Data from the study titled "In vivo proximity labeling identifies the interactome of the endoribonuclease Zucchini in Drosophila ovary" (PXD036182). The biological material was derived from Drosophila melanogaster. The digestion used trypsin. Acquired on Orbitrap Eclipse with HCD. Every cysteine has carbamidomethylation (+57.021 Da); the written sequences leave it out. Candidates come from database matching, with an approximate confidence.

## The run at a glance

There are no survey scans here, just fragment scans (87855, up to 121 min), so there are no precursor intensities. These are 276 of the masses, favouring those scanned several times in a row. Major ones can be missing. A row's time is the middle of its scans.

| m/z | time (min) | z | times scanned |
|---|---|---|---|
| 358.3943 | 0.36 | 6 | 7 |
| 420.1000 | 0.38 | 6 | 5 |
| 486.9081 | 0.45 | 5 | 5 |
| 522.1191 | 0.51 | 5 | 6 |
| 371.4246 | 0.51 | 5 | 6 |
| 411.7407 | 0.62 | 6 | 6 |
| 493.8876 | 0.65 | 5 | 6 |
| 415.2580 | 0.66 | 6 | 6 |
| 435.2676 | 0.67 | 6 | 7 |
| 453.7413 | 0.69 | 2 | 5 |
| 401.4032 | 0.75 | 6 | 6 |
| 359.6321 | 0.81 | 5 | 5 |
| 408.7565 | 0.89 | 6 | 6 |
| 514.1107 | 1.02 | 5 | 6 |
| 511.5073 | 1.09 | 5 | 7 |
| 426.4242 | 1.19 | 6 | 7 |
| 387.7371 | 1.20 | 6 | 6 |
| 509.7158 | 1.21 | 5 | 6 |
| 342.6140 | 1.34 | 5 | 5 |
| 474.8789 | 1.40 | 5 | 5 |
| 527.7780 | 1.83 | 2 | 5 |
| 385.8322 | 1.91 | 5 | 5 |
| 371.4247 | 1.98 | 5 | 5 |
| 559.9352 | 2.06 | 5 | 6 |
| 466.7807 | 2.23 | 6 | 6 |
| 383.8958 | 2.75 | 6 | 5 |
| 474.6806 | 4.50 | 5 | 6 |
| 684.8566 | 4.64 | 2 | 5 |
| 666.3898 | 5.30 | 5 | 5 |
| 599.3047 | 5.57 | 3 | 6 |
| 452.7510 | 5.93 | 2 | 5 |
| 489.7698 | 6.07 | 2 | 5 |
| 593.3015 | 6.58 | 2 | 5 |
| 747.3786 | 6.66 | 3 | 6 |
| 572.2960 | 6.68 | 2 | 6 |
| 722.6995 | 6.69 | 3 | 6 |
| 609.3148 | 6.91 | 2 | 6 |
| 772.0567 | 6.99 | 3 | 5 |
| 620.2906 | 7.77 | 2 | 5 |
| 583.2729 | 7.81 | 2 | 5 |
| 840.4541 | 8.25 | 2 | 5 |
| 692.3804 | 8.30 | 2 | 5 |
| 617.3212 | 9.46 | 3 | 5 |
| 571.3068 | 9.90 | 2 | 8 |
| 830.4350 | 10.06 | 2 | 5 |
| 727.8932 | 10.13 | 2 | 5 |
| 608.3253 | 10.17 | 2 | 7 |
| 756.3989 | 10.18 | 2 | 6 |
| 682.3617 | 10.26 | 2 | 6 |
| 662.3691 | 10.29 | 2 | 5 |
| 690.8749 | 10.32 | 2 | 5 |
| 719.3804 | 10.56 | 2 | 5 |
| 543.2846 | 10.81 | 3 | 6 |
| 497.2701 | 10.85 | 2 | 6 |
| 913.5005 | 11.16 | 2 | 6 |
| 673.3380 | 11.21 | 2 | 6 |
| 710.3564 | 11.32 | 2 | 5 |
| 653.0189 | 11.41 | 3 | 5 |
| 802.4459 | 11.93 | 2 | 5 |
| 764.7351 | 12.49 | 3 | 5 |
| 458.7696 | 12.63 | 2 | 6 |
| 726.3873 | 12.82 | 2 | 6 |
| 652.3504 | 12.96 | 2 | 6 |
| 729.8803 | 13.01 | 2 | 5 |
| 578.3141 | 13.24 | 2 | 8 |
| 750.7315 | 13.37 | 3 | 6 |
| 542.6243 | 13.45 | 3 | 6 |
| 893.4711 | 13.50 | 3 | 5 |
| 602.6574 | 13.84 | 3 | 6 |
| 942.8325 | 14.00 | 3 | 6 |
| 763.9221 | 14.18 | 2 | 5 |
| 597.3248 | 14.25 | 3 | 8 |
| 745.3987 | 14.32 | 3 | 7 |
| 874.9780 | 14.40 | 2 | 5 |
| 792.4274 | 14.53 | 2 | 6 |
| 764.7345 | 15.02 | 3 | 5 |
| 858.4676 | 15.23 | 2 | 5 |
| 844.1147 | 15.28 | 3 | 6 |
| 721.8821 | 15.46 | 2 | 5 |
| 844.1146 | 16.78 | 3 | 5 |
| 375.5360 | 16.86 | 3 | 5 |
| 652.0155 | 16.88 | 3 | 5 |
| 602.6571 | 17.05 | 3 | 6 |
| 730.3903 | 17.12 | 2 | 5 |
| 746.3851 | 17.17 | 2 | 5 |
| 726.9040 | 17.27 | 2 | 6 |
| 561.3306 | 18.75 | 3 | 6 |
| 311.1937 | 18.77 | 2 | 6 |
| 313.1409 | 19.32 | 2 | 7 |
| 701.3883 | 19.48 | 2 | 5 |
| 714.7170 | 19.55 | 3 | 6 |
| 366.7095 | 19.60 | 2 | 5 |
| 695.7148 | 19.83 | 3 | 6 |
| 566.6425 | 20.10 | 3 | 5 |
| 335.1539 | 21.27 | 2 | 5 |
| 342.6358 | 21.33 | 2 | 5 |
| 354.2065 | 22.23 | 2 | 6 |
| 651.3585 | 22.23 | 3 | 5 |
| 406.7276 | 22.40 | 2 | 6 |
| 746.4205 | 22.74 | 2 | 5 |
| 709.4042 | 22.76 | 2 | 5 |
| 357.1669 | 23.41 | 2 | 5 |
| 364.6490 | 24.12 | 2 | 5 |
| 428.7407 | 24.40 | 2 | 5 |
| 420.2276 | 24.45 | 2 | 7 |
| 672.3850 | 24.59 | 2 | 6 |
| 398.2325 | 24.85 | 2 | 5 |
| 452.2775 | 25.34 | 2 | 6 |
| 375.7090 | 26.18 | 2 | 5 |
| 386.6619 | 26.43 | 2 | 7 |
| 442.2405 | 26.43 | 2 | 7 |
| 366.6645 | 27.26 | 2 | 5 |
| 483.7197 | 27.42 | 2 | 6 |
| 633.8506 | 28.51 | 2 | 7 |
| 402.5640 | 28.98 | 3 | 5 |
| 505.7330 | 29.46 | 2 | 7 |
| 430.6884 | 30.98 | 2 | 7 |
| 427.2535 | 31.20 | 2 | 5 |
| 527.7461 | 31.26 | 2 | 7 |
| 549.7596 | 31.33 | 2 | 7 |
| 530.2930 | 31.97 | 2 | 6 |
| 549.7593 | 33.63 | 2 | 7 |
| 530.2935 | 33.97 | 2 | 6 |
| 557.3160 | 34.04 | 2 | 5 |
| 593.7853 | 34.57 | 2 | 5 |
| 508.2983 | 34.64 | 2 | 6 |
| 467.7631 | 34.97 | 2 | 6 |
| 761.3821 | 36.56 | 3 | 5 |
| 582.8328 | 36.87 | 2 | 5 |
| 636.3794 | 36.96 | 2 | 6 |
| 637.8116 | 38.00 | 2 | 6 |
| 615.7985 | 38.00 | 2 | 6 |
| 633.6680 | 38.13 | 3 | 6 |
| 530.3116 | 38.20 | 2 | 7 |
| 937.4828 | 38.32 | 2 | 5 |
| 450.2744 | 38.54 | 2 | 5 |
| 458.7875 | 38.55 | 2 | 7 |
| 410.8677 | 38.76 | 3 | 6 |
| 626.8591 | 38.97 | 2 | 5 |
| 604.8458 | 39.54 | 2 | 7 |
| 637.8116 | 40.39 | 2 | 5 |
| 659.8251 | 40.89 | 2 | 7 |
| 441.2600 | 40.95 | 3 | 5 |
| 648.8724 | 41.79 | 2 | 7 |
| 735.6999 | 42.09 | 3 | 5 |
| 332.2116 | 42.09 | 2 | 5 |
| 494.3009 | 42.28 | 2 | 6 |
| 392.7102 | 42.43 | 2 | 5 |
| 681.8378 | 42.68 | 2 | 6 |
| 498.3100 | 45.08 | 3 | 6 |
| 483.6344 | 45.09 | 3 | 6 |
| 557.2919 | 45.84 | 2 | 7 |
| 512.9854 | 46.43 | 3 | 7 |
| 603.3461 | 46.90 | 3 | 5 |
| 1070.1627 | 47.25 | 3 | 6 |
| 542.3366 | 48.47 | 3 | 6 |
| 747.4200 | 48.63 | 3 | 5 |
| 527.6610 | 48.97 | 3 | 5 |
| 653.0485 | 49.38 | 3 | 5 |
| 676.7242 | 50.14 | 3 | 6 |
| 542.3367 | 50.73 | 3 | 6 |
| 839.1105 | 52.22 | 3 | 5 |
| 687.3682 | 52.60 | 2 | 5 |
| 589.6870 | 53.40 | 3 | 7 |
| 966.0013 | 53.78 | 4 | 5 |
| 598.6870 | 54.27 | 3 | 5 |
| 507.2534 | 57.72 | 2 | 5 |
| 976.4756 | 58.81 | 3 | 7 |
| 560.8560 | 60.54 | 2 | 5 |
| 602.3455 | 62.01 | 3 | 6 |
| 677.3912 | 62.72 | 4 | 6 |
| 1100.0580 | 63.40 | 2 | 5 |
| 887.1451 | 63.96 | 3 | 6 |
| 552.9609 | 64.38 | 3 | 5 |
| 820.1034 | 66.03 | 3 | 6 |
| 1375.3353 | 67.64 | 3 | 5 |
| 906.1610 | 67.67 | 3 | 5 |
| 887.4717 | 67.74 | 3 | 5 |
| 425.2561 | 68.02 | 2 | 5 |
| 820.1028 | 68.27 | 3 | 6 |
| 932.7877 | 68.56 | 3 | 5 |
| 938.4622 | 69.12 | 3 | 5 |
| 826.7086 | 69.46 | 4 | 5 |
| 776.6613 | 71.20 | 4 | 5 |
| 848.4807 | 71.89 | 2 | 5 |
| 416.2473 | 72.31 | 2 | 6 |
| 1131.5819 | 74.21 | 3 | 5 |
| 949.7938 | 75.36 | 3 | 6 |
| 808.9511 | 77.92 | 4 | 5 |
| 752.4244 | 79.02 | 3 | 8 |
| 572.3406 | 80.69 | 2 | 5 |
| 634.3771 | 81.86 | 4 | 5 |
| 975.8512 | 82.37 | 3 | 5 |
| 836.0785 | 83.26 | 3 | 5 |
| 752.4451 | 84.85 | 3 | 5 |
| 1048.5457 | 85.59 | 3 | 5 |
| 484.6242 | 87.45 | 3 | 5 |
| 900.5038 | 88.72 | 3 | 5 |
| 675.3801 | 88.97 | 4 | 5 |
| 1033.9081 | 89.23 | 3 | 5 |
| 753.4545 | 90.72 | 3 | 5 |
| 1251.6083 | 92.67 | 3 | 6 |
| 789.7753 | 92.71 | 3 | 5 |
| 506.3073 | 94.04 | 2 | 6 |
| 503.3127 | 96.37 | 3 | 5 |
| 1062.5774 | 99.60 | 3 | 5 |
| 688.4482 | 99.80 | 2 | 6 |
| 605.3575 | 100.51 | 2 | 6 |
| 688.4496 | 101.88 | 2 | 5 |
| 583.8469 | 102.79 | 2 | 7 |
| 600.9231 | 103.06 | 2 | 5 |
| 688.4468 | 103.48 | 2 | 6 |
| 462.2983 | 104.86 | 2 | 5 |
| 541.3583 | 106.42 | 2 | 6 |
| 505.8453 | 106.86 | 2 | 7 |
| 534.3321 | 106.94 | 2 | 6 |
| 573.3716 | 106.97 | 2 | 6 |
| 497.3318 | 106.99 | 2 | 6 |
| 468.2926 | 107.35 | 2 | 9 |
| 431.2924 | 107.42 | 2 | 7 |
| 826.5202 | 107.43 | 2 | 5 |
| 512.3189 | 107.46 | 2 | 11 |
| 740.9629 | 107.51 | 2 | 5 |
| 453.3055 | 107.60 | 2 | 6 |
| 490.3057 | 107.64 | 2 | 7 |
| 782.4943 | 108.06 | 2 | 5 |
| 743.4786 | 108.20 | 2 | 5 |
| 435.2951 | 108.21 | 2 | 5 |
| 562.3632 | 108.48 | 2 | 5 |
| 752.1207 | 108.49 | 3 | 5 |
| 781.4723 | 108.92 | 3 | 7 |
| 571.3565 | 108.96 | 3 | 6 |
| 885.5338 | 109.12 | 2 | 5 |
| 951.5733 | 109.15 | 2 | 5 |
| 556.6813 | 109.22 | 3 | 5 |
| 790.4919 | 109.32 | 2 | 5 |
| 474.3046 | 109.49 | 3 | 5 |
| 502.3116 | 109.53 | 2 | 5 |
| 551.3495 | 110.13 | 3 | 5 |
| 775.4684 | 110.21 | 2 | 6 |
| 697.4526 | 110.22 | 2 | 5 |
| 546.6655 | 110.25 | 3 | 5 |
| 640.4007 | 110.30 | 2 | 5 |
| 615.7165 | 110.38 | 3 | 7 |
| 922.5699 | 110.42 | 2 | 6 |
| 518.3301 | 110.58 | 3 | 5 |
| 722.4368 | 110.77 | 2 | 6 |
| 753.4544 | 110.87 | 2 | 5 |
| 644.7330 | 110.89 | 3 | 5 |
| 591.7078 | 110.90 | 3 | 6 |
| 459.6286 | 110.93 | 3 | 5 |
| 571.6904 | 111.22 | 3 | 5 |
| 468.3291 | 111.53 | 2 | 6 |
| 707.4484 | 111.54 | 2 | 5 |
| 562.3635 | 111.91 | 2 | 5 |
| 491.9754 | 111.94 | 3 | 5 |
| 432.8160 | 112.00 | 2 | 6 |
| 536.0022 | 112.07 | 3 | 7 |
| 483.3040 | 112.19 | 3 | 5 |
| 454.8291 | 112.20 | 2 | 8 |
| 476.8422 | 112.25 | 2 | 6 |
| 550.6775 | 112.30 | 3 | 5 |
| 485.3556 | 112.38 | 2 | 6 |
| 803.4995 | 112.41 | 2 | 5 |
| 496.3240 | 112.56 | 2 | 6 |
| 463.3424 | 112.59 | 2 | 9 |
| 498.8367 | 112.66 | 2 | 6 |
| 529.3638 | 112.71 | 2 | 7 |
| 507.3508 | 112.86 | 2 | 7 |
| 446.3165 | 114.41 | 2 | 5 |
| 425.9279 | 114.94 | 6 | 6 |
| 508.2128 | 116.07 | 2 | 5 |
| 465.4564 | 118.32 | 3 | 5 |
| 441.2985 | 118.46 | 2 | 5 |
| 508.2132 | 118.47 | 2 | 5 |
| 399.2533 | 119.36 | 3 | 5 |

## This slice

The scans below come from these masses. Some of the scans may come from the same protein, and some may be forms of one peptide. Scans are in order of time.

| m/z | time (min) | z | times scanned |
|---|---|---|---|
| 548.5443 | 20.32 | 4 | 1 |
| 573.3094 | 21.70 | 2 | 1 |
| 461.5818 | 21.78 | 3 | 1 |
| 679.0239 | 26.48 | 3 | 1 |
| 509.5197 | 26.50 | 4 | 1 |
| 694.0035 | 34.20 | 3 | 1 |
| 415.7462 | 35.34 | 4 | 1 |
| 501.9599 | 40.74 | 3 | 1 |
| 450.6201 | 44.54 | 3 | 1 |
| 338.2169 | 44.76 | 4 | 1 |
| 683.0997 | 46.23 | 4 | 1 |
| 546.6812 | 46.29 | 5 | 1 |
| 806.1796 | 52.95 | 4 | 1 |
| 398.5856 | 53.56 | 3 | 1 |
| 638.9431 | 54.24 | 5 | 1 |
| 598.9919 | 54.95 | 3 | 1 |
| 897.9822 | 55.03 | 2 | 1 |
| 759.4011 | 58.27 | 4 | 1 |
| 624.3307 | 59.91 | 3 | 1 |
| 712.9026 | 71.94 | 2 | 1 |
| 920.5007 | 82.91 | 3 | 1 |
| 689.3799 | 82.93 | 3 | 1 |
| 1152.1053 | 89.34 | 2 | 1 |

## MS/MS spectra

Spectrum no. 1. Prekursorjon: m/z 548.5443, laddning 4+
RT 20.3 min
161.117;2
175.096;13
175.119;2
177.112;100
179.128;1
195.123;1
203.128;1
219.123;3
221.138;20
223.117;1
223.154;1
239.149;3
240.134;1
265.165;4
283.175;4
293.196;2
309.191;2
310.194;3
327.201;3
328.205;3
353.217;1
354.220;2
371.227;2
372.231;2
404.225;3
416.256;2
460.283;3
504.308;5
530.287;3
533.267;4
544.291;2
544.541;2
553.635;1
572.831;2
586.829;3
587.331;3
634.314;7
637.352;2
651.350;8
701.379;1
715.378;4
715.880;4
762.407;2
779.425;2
Sequence: RSSWRVISSIEQKTEASAR
Reliability: good, 90%
Close rivals: none found
From: 14-3-3 protein zeta (14-3-3zeta, P29310)
Fragment ions: 175.119 = y1 | 404.225 = y4 | 530.287 = b9++ | 533.267 = y5 | 544.291 = precursor-NH3++++ | 544.541 = precursor-NH3++++ isotope | 553.635 = b14+++ | 586.829 = b10++ | 587.331 = b10++ isotope | 634.314 = y6 | 651.350 = b11++ | 715.378 = b12++ | 715.880 = b12++ isotope | 762.407 = y7 | 779.425 = b13++

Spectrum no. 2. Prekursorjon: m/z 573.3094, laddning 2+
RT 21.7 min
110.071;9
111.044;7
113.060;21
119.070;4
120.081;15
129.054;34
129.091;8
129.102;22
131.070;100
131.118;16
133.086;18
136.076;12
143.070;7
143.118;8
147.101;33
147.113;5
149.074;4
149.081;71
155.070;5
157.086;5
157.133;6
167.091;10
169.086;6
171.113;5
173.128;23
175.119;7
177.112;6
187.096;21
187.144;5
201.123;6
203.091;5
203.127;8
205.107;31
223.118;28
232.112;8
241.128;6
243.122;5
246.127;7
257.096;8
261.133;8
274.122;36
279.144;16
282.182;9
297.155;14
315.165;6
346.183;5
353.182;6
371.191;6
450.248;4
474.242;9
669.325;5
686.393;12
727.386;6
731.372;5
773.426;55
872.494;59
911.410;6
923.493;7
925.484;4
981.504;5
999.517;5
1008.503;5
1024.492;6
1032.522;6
Sequence: LCVSLVQGNR
Reliability: firm, 99%
Close rivals: none found
From: Annexin B9 (AnxB9, P22464)
Fragment ions: 175.119 = y1 | 246.127 = a2 | 274.122 = b2 | 346.183 = y3 | 474.242 = y4 | 686.393 = y6 | 773.426 = y7 | 872.494 = y8 | 1032.522 = y9

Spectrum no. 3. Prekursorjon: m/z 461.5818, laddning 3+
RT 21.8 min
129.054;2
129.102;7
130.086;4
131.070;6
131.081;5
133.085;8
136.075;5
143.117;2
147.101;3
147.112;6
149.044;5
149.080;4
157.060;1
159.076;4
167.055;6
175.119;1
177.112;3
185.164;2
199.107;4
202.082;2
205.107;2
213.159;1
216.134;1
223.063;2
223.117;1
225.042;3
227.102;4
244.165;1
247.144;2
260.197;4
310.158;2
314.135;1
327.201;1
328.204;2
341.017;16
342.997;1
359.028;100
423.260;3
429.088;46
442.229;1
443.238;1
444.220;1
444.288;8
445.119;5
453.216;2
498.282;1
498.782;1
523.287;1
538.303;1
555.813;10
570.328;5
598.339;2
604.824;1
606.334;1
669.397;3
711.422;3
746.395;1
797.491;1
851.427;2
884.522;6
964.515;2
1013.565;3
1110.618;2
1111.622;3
Sequence: ASNPESKVFYLK
Reliability: firm, 99%
Close rivals: none found
From: 14-3-3 protein zeta (14-3-3zeta, P29310)
Fragment ions: 129.102 = y1-H2O | 130.086 = y1-NH3 | 131.081 = a2 | 136.075 = imm(Y) | 147.112 = y1 | 159.076 = b2 | 260.197 = y2 | 423.260 = y3 | 498.282 = y8-H2O++ | 498.782 = y8-H2O++ isotope | 555.813 = y9++ | 570.328 = y4 | 669.397 = y5 | 797.491 = y6 | 884.522 = y7 | 1013.565 = y8 | 1110.618 = y9 | 1111.622 = y9 isotope

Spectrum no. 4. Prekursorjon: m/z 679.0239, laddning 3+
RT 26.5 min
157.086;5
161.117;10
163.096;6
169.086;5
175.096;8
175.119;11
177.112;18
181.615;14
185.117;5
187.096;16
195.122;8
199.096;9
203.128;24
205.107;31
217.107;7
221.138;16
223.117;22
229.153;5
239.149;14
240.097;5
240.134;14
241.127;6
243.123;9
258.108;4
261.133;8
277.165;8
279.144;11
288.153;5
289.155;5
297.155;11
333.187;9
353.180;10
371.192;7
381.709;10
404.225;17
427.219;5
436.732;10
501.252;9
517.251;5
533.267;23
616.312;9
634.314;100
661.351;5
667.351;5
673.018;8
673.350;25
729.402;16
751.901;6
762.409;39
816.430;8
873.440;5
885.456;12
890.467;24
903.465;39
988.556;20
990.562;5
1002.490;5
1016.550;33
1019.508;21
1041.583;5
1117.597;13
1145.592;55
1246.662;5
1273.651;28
Against scan 1, the neutral mass is about 156.10 Da lighter. Shared peaks include scan 1's y1, y4, y5, y6 and y7.
Sequence: SSWRVISSIEQKTEASAR
Reliability: firm, 99%
Close rivals: none found
From: 14-3-3 protein zeta (14-3-3zeta, P29310)
Fragment ions: 175.119 = y1 | 240.097 = EQ-H2O internal | 258.108 = EQ internal | 288.153 = ISS internal | 333.187 = y3 | 353.180 = IEQ-H2O internal | 371.192 = IEQ internal | 381.709 = y7++ | 404.225 = y4 | 436.732 = y8-H2O++ | 501.252 = y9-H2O++ | 517.251 = b4 | 533.267 = y5 | 634.314 = y6 | 673.018 = precursor-H2O+++ | 673.350 = precursor-NH3+++ | 729.402 = b6 | 751.901 = b13++ | 762.409 = y7 | 816.430 = b7 | 873.440 = y8-NH3 | 885.456 = b8-H2O | 890.467 = y8 | 903.465 = b8 | 988.556 = a9 | 1002.490 = y9-NH3 | 1016.550 = b9 | 1019.508 = y9 | 1117.597 = a10 | 1145.592 = b10 | 1273.651 = b11

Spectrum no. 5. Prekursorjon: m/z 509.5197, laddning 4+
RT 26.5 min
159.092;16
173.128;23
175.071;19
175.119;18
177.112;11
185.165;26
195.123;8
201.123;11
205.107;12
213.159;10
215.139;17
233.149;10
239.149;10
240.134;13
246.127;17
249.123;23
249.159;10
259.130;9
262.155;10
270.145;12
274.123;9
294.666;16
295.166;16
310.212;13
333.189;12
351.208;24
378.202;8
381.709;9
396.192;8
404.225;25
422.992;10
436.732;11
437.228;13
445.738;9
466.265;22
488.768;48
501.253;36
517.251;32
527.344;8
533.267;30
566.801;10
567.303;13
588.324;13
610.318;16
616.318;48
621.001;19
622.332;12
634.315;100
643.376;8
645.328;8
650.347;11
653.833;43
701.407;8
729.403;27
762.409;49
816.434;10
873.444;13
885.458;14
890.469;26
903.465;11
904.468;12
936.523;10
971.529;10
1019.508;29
Same neutral mass as scan 4, at another charge and at about the same time. The peaks in common include that scan's y3, y4, y5, y6, y7, y7++, y8 and y9.
Sequence: SSWRVISSIEQKTEASAR
Reliability: firm, 99%
Close rivals: none found
From: 14-3-3 protein zeta (14-3-3zeta, P29310)
Fragment ions: 159.092 = imm(W) | 173.128 = IS-CO internal | 175.071 = b2 | 175.119 = y1 | 185.165 = VI-CO internal | 201.123 = IS internal | 213.159 = VI internal | 259.130 = b4++ | 333.189 = y3 | 378.202 = y10+++ | 381.709 = y7++ | 404.225 = y4 | 436.732 = y8-H2O++ | 437.228 = y8-NH3++ | 445.738 = y8++ | 501.253 = y9-H2O++ | 517.251 = b4 | 533.267 = y5 | 566.801 = y10++ | 567.303 = y10++ isotope | 588.324 = a5 | 610.318 = y11++ | 616.318 = b5 | 621.001 = y16+++ | 634.315 = y6 | 653.833 = y12++ | 701.407 = a6 | 729.403 = b6 | 762.409 = y7 | 816.434 = b7 | 873.444 = y8-NH3 | 885.458 = b8-H2O | 890.469 = y8 | 903.465 = b8 | 904.468 = b8 isotope | 1019.508 = y9

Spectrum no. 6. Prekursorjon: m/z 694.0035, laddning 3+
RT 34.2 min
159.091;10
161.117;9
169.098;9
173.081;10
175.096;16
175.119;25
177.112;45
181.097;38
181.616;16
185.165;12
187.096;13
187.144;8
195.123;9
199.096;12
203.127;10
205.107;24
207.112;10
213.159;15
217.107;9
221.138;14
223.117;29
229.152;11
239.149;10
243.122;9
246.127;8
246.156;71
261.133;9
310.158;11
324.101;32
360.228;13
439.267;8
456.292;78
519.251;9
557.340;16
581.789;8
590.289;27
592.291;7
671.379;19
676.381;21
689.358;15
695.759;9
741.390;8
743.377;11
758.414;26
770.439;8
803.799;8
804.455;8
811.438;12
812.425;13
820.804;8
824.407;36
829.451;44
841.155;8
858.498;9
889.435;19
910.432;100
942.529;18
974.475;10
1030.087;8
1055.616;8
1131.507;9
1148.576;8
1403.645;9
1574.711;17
Sequence: MKGDYYRYLAEVATGDAR isolated at M+1
Reliability: firm, 99%
Close rivals: none found
From: 14-3-3 protein zeta (14-3-3zeta, P29310)
Fragment ions: 175.119 = y1 | 181.097 = y3++ | 246.156 = y2 | 519.251 = y5 | 590.289 = y6 | 689.358 = y7 | 824.407 = y14++ | 889.435 = y9 | 910.432 = y16++ | 974.475 = y17++

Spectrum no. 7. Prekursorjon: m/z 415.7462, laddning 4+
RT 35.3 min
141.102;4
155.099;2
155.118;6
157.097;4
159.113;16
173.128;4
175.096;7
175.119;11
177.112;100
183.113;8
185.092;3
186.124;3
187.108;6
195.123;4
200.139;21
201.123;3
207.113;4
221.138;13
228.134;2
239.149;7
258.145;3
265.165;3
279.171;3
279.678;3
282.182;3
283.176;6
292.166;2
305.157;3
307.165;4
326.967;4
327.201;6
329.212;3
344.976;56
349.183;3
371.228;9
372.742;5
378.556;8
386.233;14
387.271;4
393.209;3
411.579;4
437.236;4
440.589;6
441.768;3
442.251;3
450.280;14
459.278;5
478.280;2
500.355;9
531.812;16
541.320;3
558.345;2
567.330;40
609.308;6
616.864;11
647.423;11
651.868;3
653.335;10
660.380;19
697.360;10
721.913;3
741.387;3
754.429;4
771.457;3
Sequence: NLLSVAYKNVVGARR
Reliability: firm, 99%
Close rivals: none found
From: 14-3-3 protein zeta (14-3-3zeta, P29310)
Fragment ions: 175.119 = y1 | 200.139 = a2 | 228.134 = b2 | 258.145 = SVA internal | 279.678 = y5++ | 327.201 = VVGA internal | 329.212 = y6++ | 371.228 = LSVA internal | 378.556 = y10+++ | 386.233 = y7++ | 411.579 = y11+++ | 440.589 = y12+++ | 441.768 = y8-NH3++ | 442.251 = y4-NH3 | 450.280 = y8++ | 459.278 = y4 | 478.280 = y13+++ | 531.812 = y9++ | 541.320 = y5-NH3 | 558.345 = y5 | 567.330 = y10++ | 616.864 = y11++ | 651.868 = y12-NH3++ | 660.380 = y12++ | 754.429 = y7-NH3 | 771.457 = y7

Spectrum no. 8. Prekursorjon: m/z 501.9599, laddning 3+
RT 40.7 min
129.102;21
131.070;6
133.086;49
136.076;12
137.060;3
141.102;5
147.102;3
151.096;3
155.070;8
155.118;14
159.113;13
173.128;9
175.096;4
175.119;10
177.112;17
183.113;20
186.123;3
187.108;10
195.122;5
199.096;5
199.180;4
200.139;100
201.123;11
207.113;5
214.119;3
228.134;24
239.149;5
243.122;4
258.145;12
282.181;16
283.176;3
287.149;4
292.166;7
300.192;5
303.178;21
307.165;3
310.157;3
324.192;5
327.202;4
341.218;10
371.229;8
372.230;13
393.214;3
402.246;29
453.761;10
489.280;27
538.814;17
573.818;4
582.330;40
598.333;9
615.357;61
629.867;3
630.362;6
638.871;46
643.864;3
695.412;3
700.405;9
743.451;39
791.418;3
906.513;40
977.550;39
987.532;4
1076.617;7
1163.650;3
Compared with scan 7, the neutral mass is about 156.10 Da lighter. Shared peaks include that scan's b2 and y1. Shifted by that mass, divided by the ion's charge: that scan's y4 to 303.178 (y3 here), y5 to 402.246 (y4 here), y7 to 615.357 (y6 here), y8++ to 372.230 (y7++ here), y9++ to 453.761 (y8++ here).
Sequence: NLLSVAYKNVVGAR
Reliability: firm, 99%
Close rivals: none found
From: 14-3-3 protein zeta (14-3-3zeta, P29310)
Fragment ions: 136.076 = imm(Y) | 159.113 = SV-CO internal | 173.128 = LS-CO internal | 175.119 = y1 | 183.113 = LS-H2O internal | 186.123 = NV-CO internal | 187.108 = SV internal | 200.139 = a2 | 201.123 = LS internal | 214.119 = NV internal | 228.134 = b2 | 258.145 = SVA internal | 282.181 = LSV-H2O internal | 292.166 = YK internal | 300.192 = LSV internal | 303.178 = y3 | 324.192 = b3-NH3 | 327.202 = VVGA internal | 341.218 = b3 | 371.229 = LSVA internal | 372.230 = y7++ | 402.246 = y4 | 453.761 = y8++ | 489.280 = y9++ | 538.814 = y10++ | 573.818 = y11-NH3++ | 582.330 = y11++ | 598.333 = y6-NH3 | 615.357 = y6 | 629.867 = b12++ | 630.362 = y12-NH3++ | 638.871 = y12++ | 695.412 = y13++ | 743.451 = y7 | 906.513 = y8 | 977.550 = y9 | 1076.617 = y10 | 1163.650 = y11

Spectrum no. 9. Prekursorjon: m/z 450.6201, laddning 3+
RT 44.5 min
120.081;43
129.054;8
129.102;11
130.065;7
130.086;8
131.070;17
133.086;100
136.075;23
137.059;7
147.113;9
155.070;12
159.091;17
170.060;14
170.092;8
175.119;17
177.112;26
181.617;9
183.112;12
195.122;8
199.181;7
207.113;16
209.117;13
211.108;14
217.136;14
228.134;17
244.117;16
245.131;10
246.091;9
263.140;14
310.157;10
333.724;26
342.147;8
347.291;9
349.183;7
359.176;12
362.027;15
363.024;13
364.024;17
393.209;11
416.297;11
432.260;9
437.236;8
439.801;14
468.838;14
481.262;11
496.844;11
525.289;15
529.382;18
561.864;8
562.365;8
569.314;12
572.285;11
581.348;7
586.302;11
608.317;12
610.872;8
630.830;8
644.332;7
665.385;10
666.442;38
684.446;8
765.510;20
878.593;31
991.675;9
Sequence: LNMILVHILKR
Reliability: firm, 99%
Close rivals: none found
From: Exportin-1 (emb, Q9TVM2)
Fragment ions: 175.119 = y1 | 211.108 = b2-NH3 | 228.134 = b2 | 333.724 = y5++ | 342.147 = b3-NH3 | 359.176 = b3 | 416.297 = y3 | 439.801 = y7++ | 529.382 = y4 | 561.864 = y9++ | 562.365 = y9++ isotope | 666.442 = y5 | 765.510 = y6 | 878.593 = y7 | 991.675 = y8

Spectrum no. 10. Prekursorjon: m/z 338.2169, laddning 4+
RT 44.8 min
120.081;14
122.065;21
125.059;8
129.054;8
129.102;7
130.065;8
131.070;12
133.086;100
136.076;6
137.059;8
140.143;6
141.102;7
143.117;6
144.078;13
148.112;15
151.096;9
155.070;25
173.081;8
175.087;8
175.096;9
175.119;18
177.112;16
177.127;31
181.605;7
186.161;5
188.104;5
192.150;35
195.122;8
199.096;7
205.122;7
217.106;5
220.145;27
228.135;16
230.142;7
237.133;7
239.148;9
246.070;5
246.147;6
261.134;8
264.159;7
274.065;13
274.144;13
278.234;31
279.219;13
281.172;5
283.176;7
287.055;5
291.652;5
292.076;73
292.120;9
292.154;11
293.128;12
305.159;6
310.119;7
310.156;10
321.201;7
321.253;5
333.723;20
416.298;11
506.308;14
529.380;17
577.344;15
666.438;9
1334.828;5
The same neutral mass as scan 9, in a different charge state and at about the same time. Recurring here: scan 9's b2, y1, y3, y4, y5 and y5++.
Sequence: LNMILVHILKR
Reliability: good, 90%
Close rivals: none found
From: Exportin-1 (emb, Q9TVM2)
Fragment ions: 175.119 = y1 | 228.135 = b2 | 333.723 = y5++ | 416.298 = y3 | 529.380 = y4 | 666.438 = y5

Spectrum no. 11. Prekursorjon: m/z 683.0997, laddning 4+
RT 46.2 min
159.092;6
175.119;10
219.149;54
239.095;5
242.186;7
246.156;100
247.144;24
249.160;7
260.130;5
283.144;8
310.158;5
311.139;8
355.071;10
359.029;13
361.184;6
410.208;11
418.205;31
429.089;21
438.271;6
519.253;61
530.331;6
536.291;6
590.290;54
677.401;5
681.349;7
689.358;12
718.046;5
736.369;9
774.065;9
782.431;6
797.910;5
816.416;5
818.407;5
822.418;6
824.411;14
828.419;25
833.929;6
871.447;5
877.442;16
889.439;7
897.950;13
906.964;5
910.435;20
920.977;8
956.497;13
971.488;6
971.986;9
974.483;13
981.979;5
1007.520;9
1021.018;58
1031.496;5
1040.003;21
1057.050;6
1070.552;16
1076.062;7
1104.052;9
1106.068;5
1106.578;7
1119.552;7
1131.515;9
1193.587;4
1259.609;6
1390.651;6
Sequence: VFYLKMKGDYYRYLAEVATGDAR
Reliability: firm, 99%
Close rivals: none found
From: 14-3-3 protein zeta (14-3-3zeta, P29310)
Fragment ions: 175.119 = y1 | 219.149 = a2 | 242.186 = LK internal | 246.156 = y2 | 247.144 = b2 | 260.130 = y5++ | 283.144 = FY-CO internal | 311.139 = FY internal | 361.184 = y3 | 410.208 = b3 | 418.205 = y4 | 519.253 = y5 | 536.291 = YLKM internal | 590.290 = y6 | 689.358 = y7 | 736.369 = y19+++ | 774.065 = y20+++ | 782.431 = b6 | 818.407 = y8 | 824.411 = y14++ | 828.419 = y21+++ | 877.442 = y22+++ | 889.439 = y9 | 910.435 = y16++ | 920.977 = b14++ | 956.497 = b15++ | 974.483 = y17++ | 1021.018 = b16++ | 1031.496 = y18-NH3++ | 1040.003 = y18++ | 1070.552 = b17++ | 1104.052 = y19++ | 1106.068 = b18++ | 1106.578 = b18++ isotope

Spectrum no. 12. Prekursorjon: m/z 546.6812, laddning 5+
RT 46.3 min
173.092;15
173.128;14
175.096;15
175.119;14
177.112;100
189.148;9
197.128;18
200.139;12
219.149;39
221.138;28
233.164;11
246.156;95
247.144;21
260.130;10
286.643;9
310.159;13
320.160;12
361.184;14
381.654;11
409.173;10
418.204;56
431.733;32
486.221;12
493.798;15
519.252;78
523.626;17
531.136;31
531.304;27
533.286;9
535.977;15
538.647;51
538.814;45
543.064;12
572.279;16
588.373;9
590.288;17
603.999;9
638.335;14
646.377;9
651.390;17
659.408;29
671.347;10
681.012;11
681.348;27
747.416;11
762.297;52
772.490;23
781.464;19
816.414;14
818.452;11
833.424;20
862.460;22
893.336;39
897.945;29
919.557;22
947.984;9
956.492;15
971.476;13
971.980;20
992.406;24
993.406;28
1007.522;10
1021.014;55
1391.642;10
Same neutral mass as scan 11, at another charge and at about the same time. Shared peaks include scan 11's b16++, y1, y2, y3, y4, y5, y5++ and y6.
Sequence: VFYLKMKGDYYRYLAEVATGDAR
Reliability: good, 90%
Close rivals: none found
From: 14-3-3 protein zeta (14-3-3zeta, P29310)
Fragment ions: 175.119 = y1 | 219.149 = a2 | 246.156 = y2 | 247.144 = b2 | 260.130 = y5++ | 286.643 = y6-H2O++ | 361.184 = y3 | 418.204 = y4 | 519.252 = y5 | 572.279 = y6-H2O | 590.288 = y6 | 651.390 = b5 | 671.347 = y7-H2O | 681.012 = b16+++ | 681.348 = b16+++ isotope | 947.984 = b15-NH3++ | 956.492 = b15++ | 1021.014 = b16++

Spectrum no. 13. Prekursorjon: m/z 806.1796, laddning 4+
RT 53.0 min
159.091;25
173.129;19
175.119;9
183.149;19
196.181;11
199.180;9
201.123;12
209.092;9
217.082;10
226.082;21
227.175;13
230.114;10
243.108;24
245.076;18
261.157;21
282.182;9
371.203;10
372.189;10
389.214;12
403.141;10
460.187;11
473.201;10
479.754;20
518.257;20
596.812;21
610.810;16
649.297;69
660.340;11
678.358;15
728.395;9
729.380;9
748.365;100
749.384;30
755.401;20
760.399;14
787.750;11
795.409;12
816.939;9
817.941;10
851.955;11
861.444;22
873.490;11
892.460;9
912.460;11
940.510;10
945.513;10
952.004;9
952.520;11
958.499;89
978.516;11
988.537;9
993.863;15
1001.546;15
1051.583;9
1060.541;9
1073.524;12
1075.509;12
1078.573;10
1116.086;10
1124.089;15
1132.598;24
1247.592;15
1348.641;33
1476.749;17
Sequence: NQCEGIKKYVVSLIIKTSSDPIVMEQNK
Reliability: firm, 99%
Close rivals: none found
From: Exportin-1 (emb, Q9TVM2)
Fragment ions: 173.129 = SL-CO internal | 199.180 = LI-CO internal | 201.123 = SL internal | 226.082 = b2-NH3 | 227.175 = LI internal | 243.108 = b2 | 261.157 = y2 | 371.203 = y3-H2O | 372.189 = y3-NH3 | 389.214 = y3 | 403.141 = b3 | 460.187 = CEGI internal | 479.754 = y8++ | 518.257 = y4 | 610.810 = b10++ | 649.297 = y5 | 660.340 = b11++ | 748.365 = y6 | 755.401 = b20+++ | 760.399 = b13++ | 787.750 = b21+++ | 795.409 = y14++ | 816.939 = b14++ | 851.955 = y15++ | 861.444 = y7 | 873.490 = b15++ | 940.510 = y25+++ | 952.004 = y17++ | 958.499 = y8 | 993.863 = y26+++ | 1001.546 = y18++ | 1073.524 = y9 | 1124.089 = b20-NH3++ | 1132.598 = b20++ | 1247.592 = y11 | 1348.641 = y12 | 1476.749 = y13

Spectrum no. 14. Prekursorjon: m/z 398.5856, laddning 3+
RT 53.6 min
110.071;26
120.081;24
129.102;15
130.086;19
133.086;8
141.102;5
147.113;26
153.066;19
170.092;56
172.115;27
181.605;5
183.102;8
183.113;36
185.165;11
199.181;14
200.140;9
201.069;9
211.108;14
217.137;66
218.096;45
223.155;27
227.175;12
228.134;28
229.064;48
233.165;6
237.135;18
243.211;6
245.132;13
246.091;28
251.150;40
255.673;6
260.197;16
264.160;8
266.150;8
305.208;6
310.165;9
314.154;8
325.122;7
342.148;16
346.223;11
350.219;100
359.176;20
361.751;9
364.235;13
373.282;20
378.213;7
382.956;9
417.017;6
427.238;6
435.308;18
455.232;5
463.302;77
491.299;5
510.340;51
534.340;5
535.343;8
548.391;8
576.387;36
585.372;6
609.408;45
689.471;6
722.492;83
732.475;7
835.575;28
Compared with scan 9, the neutral mass is about 156.10 Da lighter. Shared peaks include scan 9's b2 and b3. Shifted by that mass, divided by the ion's charge: that scan's y3 to 260.197 (y2 here), y4 to 373.282 (y3 here), y5 to 510.340 (y4 here), y5++ to 255.673 (y4++ here), y6 to 609.408 (y5 here).
Sequence: LNMILVHILK
Reliability: firm, 99%
Close rivals: none found
From: Exportin-1 (emb, Q9TVM2)
Fragment ions: 110.071 = imm(H) | 129.102 = y1-H2O | 130.086 = y1-NH3 | 147.113 = y1 | 200.140 = a2 | 211.108 = b2-NH3 | 228.134 = b2 | 255.673 = y4++ | 260.197 = y2 | 305.208 = y5++ | 342.148 = b3-NH3 | 350.219 = LVH internal | 359.176 = b3 | 361.751 = y6++ | 364.235 = HIL internal | 373.282 = y3 | 455.232 = b4-NH3 | 463.302 = ILVH internal | 510.340 = y4 | 609.408 = y5 | 722.492 = y6 | 835.575 = y7

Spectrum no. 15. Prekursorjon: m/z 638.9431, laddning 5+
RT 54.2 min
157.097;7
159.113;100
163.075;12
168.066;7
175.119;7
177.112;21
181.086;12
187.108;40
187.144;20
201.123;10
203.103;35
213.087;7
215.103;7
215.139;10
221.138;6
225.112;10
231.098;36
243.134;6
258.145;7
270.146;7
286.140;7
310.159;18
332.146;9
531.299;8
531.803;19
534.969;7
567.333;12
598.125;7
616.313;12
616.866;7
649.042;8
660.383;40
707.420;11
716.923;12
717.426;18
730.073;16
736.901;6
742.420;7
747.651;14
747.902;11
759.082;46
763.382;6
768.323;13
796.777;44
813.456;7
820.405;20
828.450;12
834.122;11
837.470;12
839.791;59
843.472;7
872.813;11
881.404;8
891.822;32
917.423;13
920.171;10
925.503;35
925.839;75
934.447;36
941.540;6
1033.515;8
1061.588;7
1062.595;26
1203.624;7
Relative to scan 7, the neutral mass is about 1530.72 Da heavier. The peaks in common include scan 7's y1, y10++, y11++ and y12++.
Sequence: SVTETGVELSNEERNLLSVAYKNVVGARR
Reliability: firm, 99%
Close rivals: none found
From: 14-3-3 protein zeta (14-3-3zeta, P29310)
Fragment ions: 157.097 = GV internal | 159.113 = a2 | 175.119 = y1 | 187.108 = b2 | 201.123 = VT internal | 203.103 = TE-CO internal | 213.087 = TE-H2O internal | 215.139 = EL-CO internal | 231.098 = TE internal | 243.134 = EL internal | 258.145 = TGV internal | 270.146 = b3-H2O | 286.140 = GVE internal | 332.146 = TET internal | 567.333 = y10++ | 616.866 = y11++ | 649.042 = y17+++ | 660.383 = y12++ | 716.923 = y13++ | 717.426 = y13++ isotope | 730.073 = y19+++ | 759.082 = y20+++ | 796.777 = y21+++ | 839.791 = y22+++ | 872.813 = y23+++ | 891.822 = y24+++ | 925.503 = y25+++ | 925.839 = y25+++ isotope

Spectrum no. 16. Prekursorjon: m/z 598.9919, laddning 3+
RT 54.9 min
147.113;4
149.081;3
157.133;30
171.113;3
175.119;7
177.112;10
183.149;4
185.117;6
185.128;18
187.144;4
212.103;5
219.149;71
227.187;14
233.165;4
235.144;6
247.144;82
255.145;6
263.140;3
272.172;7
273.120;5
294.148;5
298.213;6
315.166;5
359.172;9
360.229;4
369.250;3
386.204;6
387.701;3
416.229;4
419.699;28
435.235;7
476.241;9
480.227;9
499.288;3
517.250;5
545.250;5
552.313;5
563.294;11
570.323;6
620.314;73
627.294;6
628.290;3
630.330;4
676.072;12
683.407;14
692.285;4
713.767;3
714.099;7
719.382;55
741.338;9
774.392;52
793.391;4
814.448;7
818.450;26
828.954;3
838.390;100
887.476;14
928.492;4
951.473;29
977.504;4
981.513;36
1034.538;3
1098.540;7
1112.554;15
Sequence: AIIASNIMYVVGQYPR
Reliability: firm, 99%
Close rivals: none found
From: Exportin-1 (emb, Q9TVM2)
Fragment ions: 157.133 = a2 | 175.119 = y1 | 185.128 = b2 | 255.145 = y2-NH3 | 272.172 = y2 | 273.120 = ASN internal | 298.213 = b3 | 315.166 = SNI internal | 359.172 = NIM internal | 369.250 = b4 | 386.204 = IASN internal | 435.235 = y3 | 552.313 = b6-H2O | 563.294 = y4 | 570.323 = b6 | 620.314 = y5 | 683.407 = b7 | 719.382 = y6 | 814.448 = b8 | 818.450 = y7 | 977.504 = b9 | 981.513 = y8 | 1112.554 = y9
Looks chimeric with: VFLPNFWM[+15.9949]K, charge 2, m/z 599.31; its peaks: 147.113 = y1 | 247.144 = b2 | 294.148 = y2 | 360.229 = b3 | 480.227 = y3 | 627.294 = y4 | 741.338 = y5 | 838.390 = y6 | 951.473 = y7 | 1098.540 = y8

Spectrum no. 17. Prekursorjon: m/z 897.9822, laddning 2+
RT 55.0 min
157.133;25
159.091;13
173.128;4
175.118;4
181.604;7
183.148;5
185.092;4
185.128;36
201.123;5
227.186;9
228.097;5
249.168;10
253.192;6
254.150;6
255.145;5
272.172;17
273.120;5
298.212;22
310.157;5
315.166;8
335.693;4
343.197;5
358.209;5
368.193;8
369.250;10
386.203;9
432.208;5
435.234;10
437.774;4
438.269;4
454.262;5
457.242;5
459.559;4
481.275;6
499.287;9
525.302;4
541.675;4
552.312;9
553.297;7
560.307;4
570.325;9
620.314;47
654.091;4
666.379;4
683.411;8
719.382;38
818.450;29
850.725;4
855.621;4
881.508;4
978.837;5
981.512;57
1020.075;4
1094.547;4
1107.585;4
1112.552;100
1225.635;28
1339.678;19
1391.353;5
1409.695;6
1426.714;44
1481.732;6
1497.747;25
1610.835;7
The same neutral mass as scan 16, in a different charge state and at about the same time. Recurring here: that scan's y1, y2, y3, y5, y6, y7, y8 and y9.
Sequence: AIIASNIMYVVGQYPR
Reliability: firm, 99%
Close rivals: none found
From: Exportin-1 (emb, Q9TVM2)
Fragment ions: 157.133 = a2 | 175.118 = y1 | 185.128 = b2 | 255.145 = y2-NH3 | 272.172 = y2 | 273.120 = ASN internal | 298.212 = b3 | 315.166 = SNI internal | 369.250 = b4 | 386.203 = IASN internal | 435.234 = y3 | 438.269 = b5-H2O | 552.312 = b6-H2O | 553.297 = b6-NH3 | 570.325 = b6 | 620.314 = y5 | 666.379 = b7-NH3 | 683.411 = b7 | 719.382 = y6 | 818.450 = y7 | 981.512 = y8 | 1112.552 = y9 | 1225.635 = y10 | 1339.678 = y11 | 1409.695 = y12-NH3 | 1426.714 = y12 | 1497.747 = y13 | 1610.835 = y14

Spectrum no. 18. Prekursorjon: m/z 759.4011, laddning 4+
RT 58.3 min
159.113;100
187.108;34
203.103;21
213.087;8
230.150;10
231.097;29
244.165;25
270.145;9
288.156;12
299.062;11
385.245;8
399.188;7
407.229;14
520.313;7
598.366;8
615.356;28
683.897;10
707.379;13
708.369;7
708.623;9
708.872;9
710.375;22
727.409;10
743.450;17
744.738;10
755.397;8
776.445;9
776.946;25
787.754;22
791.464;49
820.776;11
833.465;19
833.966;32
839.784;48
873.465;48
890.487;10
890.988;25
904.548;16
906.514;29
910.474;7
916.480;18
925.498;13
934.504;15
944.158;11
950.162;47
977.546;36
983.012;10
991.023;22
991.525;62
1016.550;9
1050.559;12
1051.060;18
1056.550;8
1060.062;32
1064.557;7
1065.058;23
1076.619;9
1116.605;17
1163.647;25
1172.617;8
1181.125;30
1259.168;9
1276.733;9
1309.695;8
Relative to scan 15, the neutral mass is about 156.10 Da lighter. Recurring here: that scan's b2. Moved by the same mass, divided by the ion's charge: that scan's y21+++ to 744.738 (y20+++ here), y22+++ to 787.754 (y21+++ here), y23+++ to 820.776 (y22+++ here), y24+++ to 839.784 (y23+++ here), y25+++ to 873.465 (y24+++ here).
Sequence: SVTETGVELSNEERNLLSVAYKNVVGAR
Reliability: firm, 99%
Close rivals: none found
From: 14-3-3 protein zeta (14-3-3zeta, P29310)
Fragment ions: 159.113 = a2 | 187.108 = b2 | 203.103 = TE-CO internal | 213.087 = TE-H2O internal | 231.097 = TE internal | 270.145 = b3-H2O | 288.156 = b3 | 399.188 = b4-H2O | 615.356 = y6 | 743.450 = y7 | 744.738 = y20+++ | 787.754 = y21+++ | 820.776 = y22+++ | 839.784 = y23+++ | 873.465 = y24+++ | 906.514 = y8 | 950.162 = y26+++ | 977.546 = y9 | 1016.550 = y18++ | 1051.060 = y19-H2O++ | 1060.062 = y19++ | 1076.619 = y10 | 1116.605 = y20++ | 1163.647 = y11 | 1172.617 = y21-NH3++ | 1181.125 = y21++ | 1259.168 = y23++ | 1276.733 = y12 | 1309.695 = y24++
Looks chimeric with: LLQRDVEIRLESVNNSNFIGTILYPK, charge 4, m/z 758.67; its peaks: 244.165 = y2 | 407.229 = y3 | 520.313 = y4 | 791.464 = y7 | 904.548 = y8

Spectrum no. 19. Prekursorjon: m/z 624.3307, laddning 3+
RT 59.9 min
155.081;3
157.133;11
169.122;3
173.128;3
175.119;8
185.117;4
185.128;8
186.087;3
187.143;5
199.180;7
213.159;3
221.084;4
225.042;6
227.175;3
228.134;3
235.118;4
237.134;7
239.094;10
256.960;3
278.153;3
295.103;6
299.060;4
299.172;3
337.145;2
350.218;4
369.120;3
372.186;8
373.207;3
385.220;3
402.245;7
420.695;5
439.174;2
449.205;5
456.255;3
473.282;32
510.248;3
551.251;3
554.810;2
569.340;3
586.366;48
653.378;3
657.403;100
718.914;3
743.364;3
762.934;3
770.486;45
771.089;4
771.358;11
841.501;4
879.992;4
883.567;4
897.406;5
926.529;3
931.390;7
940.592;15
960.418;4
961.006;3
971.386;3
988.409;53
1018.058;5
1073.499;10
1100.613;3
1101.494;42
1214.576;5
Sequence: VHICNFCGLIAIANLR
Reliability: firm, 99%
Close rivals: none found
From: DNA-directed RNA polymerase II subunit RPB2 (Polr2B, P08266)
Fragment ions: 157.133 = IA-CO internal | 175.119 = y1 | 185.128 = IA internal | 186.087 = AN internal | 199.180 = LI-CO internal | 227.175 = LI internal | 228.134 = NL internal | 237.134 = b2 | 299.172 = IAN internal | 350.218 = b3 | 385.220 = y3-NH3 | 402.245 = y3 | 456.255 = y4-NH3 | 473.282 = y4 | 510.248 = b4 | 551.251 = b9++ | 569.340 = y5-NH3 | 586.366 = y5 | 657.403 = y6 | 743.364 = a6 | 770.486 = y7 | 771.358 = b6 | 883.567 = y8 | 931.390 = b7 | 940.592 = y9 | 960.418 = a8 | 971.386 = b8-NH3 | 988.409 = b8 | 1073.499 = a9 | 1100.613 = y10 | 1101.494 = b9 | 1214.576 = b10

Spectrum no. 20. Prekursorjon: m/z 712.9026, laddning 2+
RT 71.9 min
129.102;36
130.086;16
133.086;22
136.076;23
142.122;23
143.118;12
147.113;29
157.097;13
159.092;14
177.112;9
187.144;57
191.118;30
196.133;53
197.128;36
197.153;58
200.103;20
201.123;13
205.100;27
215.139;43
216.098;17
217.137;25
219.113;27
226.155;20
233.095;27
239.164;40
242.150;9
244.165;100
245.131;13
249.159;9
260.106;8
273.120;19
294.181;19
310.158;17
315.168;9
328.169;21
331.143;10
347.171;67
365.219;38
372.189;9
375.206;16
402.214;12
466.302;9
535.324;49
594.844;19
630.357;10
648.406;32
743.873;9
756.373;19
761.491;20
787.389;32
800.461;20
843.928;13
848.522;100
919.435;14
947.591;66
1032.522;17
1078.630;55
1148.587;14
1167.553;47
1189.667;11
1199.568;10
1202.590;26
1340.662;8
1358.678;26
Sequence: FAQMVSLIGIAFK
Reliability: firm, 99%
Close rivals: none found
From: RNA-binding protein 4F (Rnp4F, Q9W4D2)
Fragment ions: 129.102 = y1-H2O | 130.086 = y1-NH3 | 147.113 = y1 | 191.118 = a2 | 219.113 = b2 | 242.150 = GIA internal | 294.181 = y2 | 331.143 = AQM internal | 347.171 = b3 | 365.219 = y3 | 535.324 = y5 | 594.844 = y11-H2O++ | 630.357 = y12-H2O++ | 648.406 = y6 | 761.491 = y7 | 848.522 = y8 | 947.591 = y9 | 1078.630 = y10 | 1189.667 = y11-NH3

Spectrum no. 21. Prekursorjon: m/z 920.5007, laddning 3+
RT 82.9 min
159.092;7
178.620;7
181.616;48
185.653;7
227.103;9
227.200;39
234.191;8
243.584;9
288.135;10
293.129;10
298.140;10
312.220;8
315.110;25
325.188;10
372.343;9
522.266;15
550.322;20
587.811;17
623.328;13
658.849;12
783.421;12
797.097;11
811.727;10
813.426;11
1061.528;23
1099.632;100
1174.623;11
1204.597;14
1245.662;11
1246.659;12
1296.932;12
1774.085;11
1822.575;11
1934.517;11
Sequence: IPDSVMGITFLAAGTSVPEAVSSVIVAK
Reliability: tentative, 60%
Close rivals: none found
From: Zydeco, isoform F (zyd, Q5LJX8), if the peptide is right
Fragment ions: 298.140 = PEA internal | 550.322 = y11++ | 813.426 = b8 | 1061.528 = b10 | 1099.632 = y11 | 1174.623 = b11 | 1245.662 = b12 | 1246.659 = b12 isotope

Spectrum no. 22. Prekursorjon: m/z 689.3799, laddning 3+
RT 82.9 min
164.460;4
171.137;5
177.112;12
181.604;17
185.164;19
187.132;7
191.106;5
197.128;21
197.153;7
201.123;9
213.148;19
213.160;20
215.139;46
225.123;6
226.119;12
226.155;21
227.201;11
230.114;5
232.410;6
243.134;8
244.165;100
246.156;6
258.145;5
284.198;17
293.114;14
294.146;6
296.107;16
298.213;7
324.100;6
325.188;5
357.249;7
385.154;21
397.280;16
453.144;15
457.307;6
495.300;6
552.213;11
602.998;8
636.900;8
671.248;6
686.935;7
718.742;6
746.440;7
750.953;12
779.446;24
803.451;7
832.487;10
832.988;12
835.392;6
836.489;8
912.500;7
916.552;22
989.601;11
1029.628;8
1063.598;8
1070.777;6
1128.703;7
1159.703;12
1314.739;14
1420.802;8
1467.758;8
Sequence: EICYEVLGLLDKYLIPK
Reliability: firm, 99%
Close rivals: none found
From: 14-3-3 protein zeta (14-3-3zeta, P29310)
Fragment ions: 215.139 = a2 | 225.123 = b2-H2O | 226.155 = y2-H2O | 243.134 = b2 | 244.165 = y2 | 284.198 = LGL internal | 357.249 = y3 | 385.154 = b3-H2O | 397.280 = LGLL internal | 453.144 = CYE internal | 495.300 = y8++ | 552.213 = CYEV internal | 636.900 = y11++ | 750.953 = y13++ | 832.487 = y14++ | 832.988 = y14++ isotope | 912.500 = y15++ | 989.601 = y8 | 1159.703 = y10

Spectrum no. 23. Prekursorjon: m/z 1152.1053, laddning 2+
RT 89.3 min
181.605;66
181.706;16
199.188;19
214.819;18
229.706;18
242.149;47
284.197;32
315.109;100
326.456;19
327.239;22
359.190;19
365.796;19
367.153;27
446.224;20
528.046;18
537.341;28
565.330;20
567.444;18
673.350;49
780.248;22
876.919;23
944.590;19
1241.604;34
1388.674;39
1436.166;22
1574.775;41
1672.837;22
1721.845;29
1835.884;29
Sequence: LGLALNFSVFYYEILNSPDK
Reliability: good, 90%
Close rivals: none found
From: 14-3-3 protein zeta (14-3-3zeta, P29310)
Fragment ions: 242.149 = GLA internal | 284.197 = b3 | 359.190 = y3 | 446.224 = y4 | 565.330 = b6-NH3 | 673.350 = y6 | 1241.604 = y10 | 1388.674 = y11 | 1574.775 = y13 | 1721.845 = y14 | 1835.884 = y15

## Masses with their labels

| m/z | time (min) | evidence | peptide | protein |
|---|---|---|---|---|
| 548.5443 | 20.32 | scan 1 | RSSWRVISSIEQKTEASAR | 14-3-3zeta |
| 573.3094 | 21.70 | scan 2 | LCVSLVQGNR | AnxB9 |
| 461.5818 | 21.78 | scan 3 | ASNPESKVFYLK | 14-3-3zeta |
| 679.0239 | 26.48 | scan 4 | SSWRVISSIEQKTEASAR | 14-3-3zeta |
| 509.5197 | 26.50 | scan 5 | SSWRVISSIEQKTEASAR | 14-3-3zeta |
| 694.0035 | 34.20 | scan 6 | MKGDYYRYLAEVATGDAR isolated at M+1 | 14-3-3zeta |
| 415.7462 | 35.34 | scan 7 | NLLSVAYKNVVGARR | 14-3-3zeta |
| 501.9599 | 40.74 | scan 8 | NLLSVAYKNVVGAR | 14-3-3zeta |
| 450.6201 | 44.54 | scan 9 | LNMILVHILKR | emb |
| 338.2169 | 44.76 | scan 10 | LNMILVHILKR | emb |
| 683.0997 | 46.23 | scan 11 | VFYLKMKGDYYRYLAEVATGDAR | 14-3-3zeta |
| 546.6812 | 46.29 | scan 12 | VFYLKMKGDYYRYLAEVATGDAR | 14-3-3zeta |
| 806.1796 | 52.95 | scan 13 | NQCEGIKKYVVSLIIKTSSDPIVMEQNK | emb |
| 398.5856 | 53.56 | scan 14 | LNMILVHILK | emb |
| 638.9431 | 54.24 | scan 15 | SVTETGVELSNEERNLLSVAYKNVVGARR | 14-3-3zeta |
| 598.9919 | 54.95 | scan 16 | AIIASNIMYVVGQYPR | emb |
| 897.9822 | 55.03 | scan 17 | AIIASNIMYVVGQYPR | emb |
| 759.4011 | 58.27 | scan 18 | SVTETGVELSNEERNLLSVAYKNVVGAR | 14-3-3zeta |
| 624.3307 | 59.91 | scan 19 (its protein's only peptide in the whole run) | VHICNFCGLIAIANLR | Polr2B (rests on one peptide) |
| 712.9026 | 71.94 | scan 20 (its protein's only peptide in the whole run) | FAQMVSLIGIAFK | Rnp4F (rests on one peptide) |
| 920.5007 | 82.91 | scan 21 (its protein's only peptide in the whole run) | IPDSVMGITFLAAGTSVPEAVSSVIVAK (uncertain) | zyd, if the peptide is right (rests on one peptide) |
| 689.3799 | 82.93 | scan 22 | EICYEVLGLLDKYLIPK | 14-3-3zeta |
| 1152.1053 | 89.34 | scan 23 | LGLALNFSVFYYEILNSPDK | 14-3-3zeta |

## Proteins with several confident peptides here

- Scans 1, 3, 4, 5, 6, 7, 8, 11, 12, 15, 18, 22 and 23: 11 peptides of 14-3-3 protein zeta (14-3-3zeta, P29310). These scans cover residues 31-77, 95-141 and 171-190 of its 248 residues.
- Scans 9, 10, 13, 14, 16 and 17: 4 peptides of Exportin-1 (emb, Q9TVM2). These scans cover residues 94-121, 127-137 and 530-545 of its 1063 residues.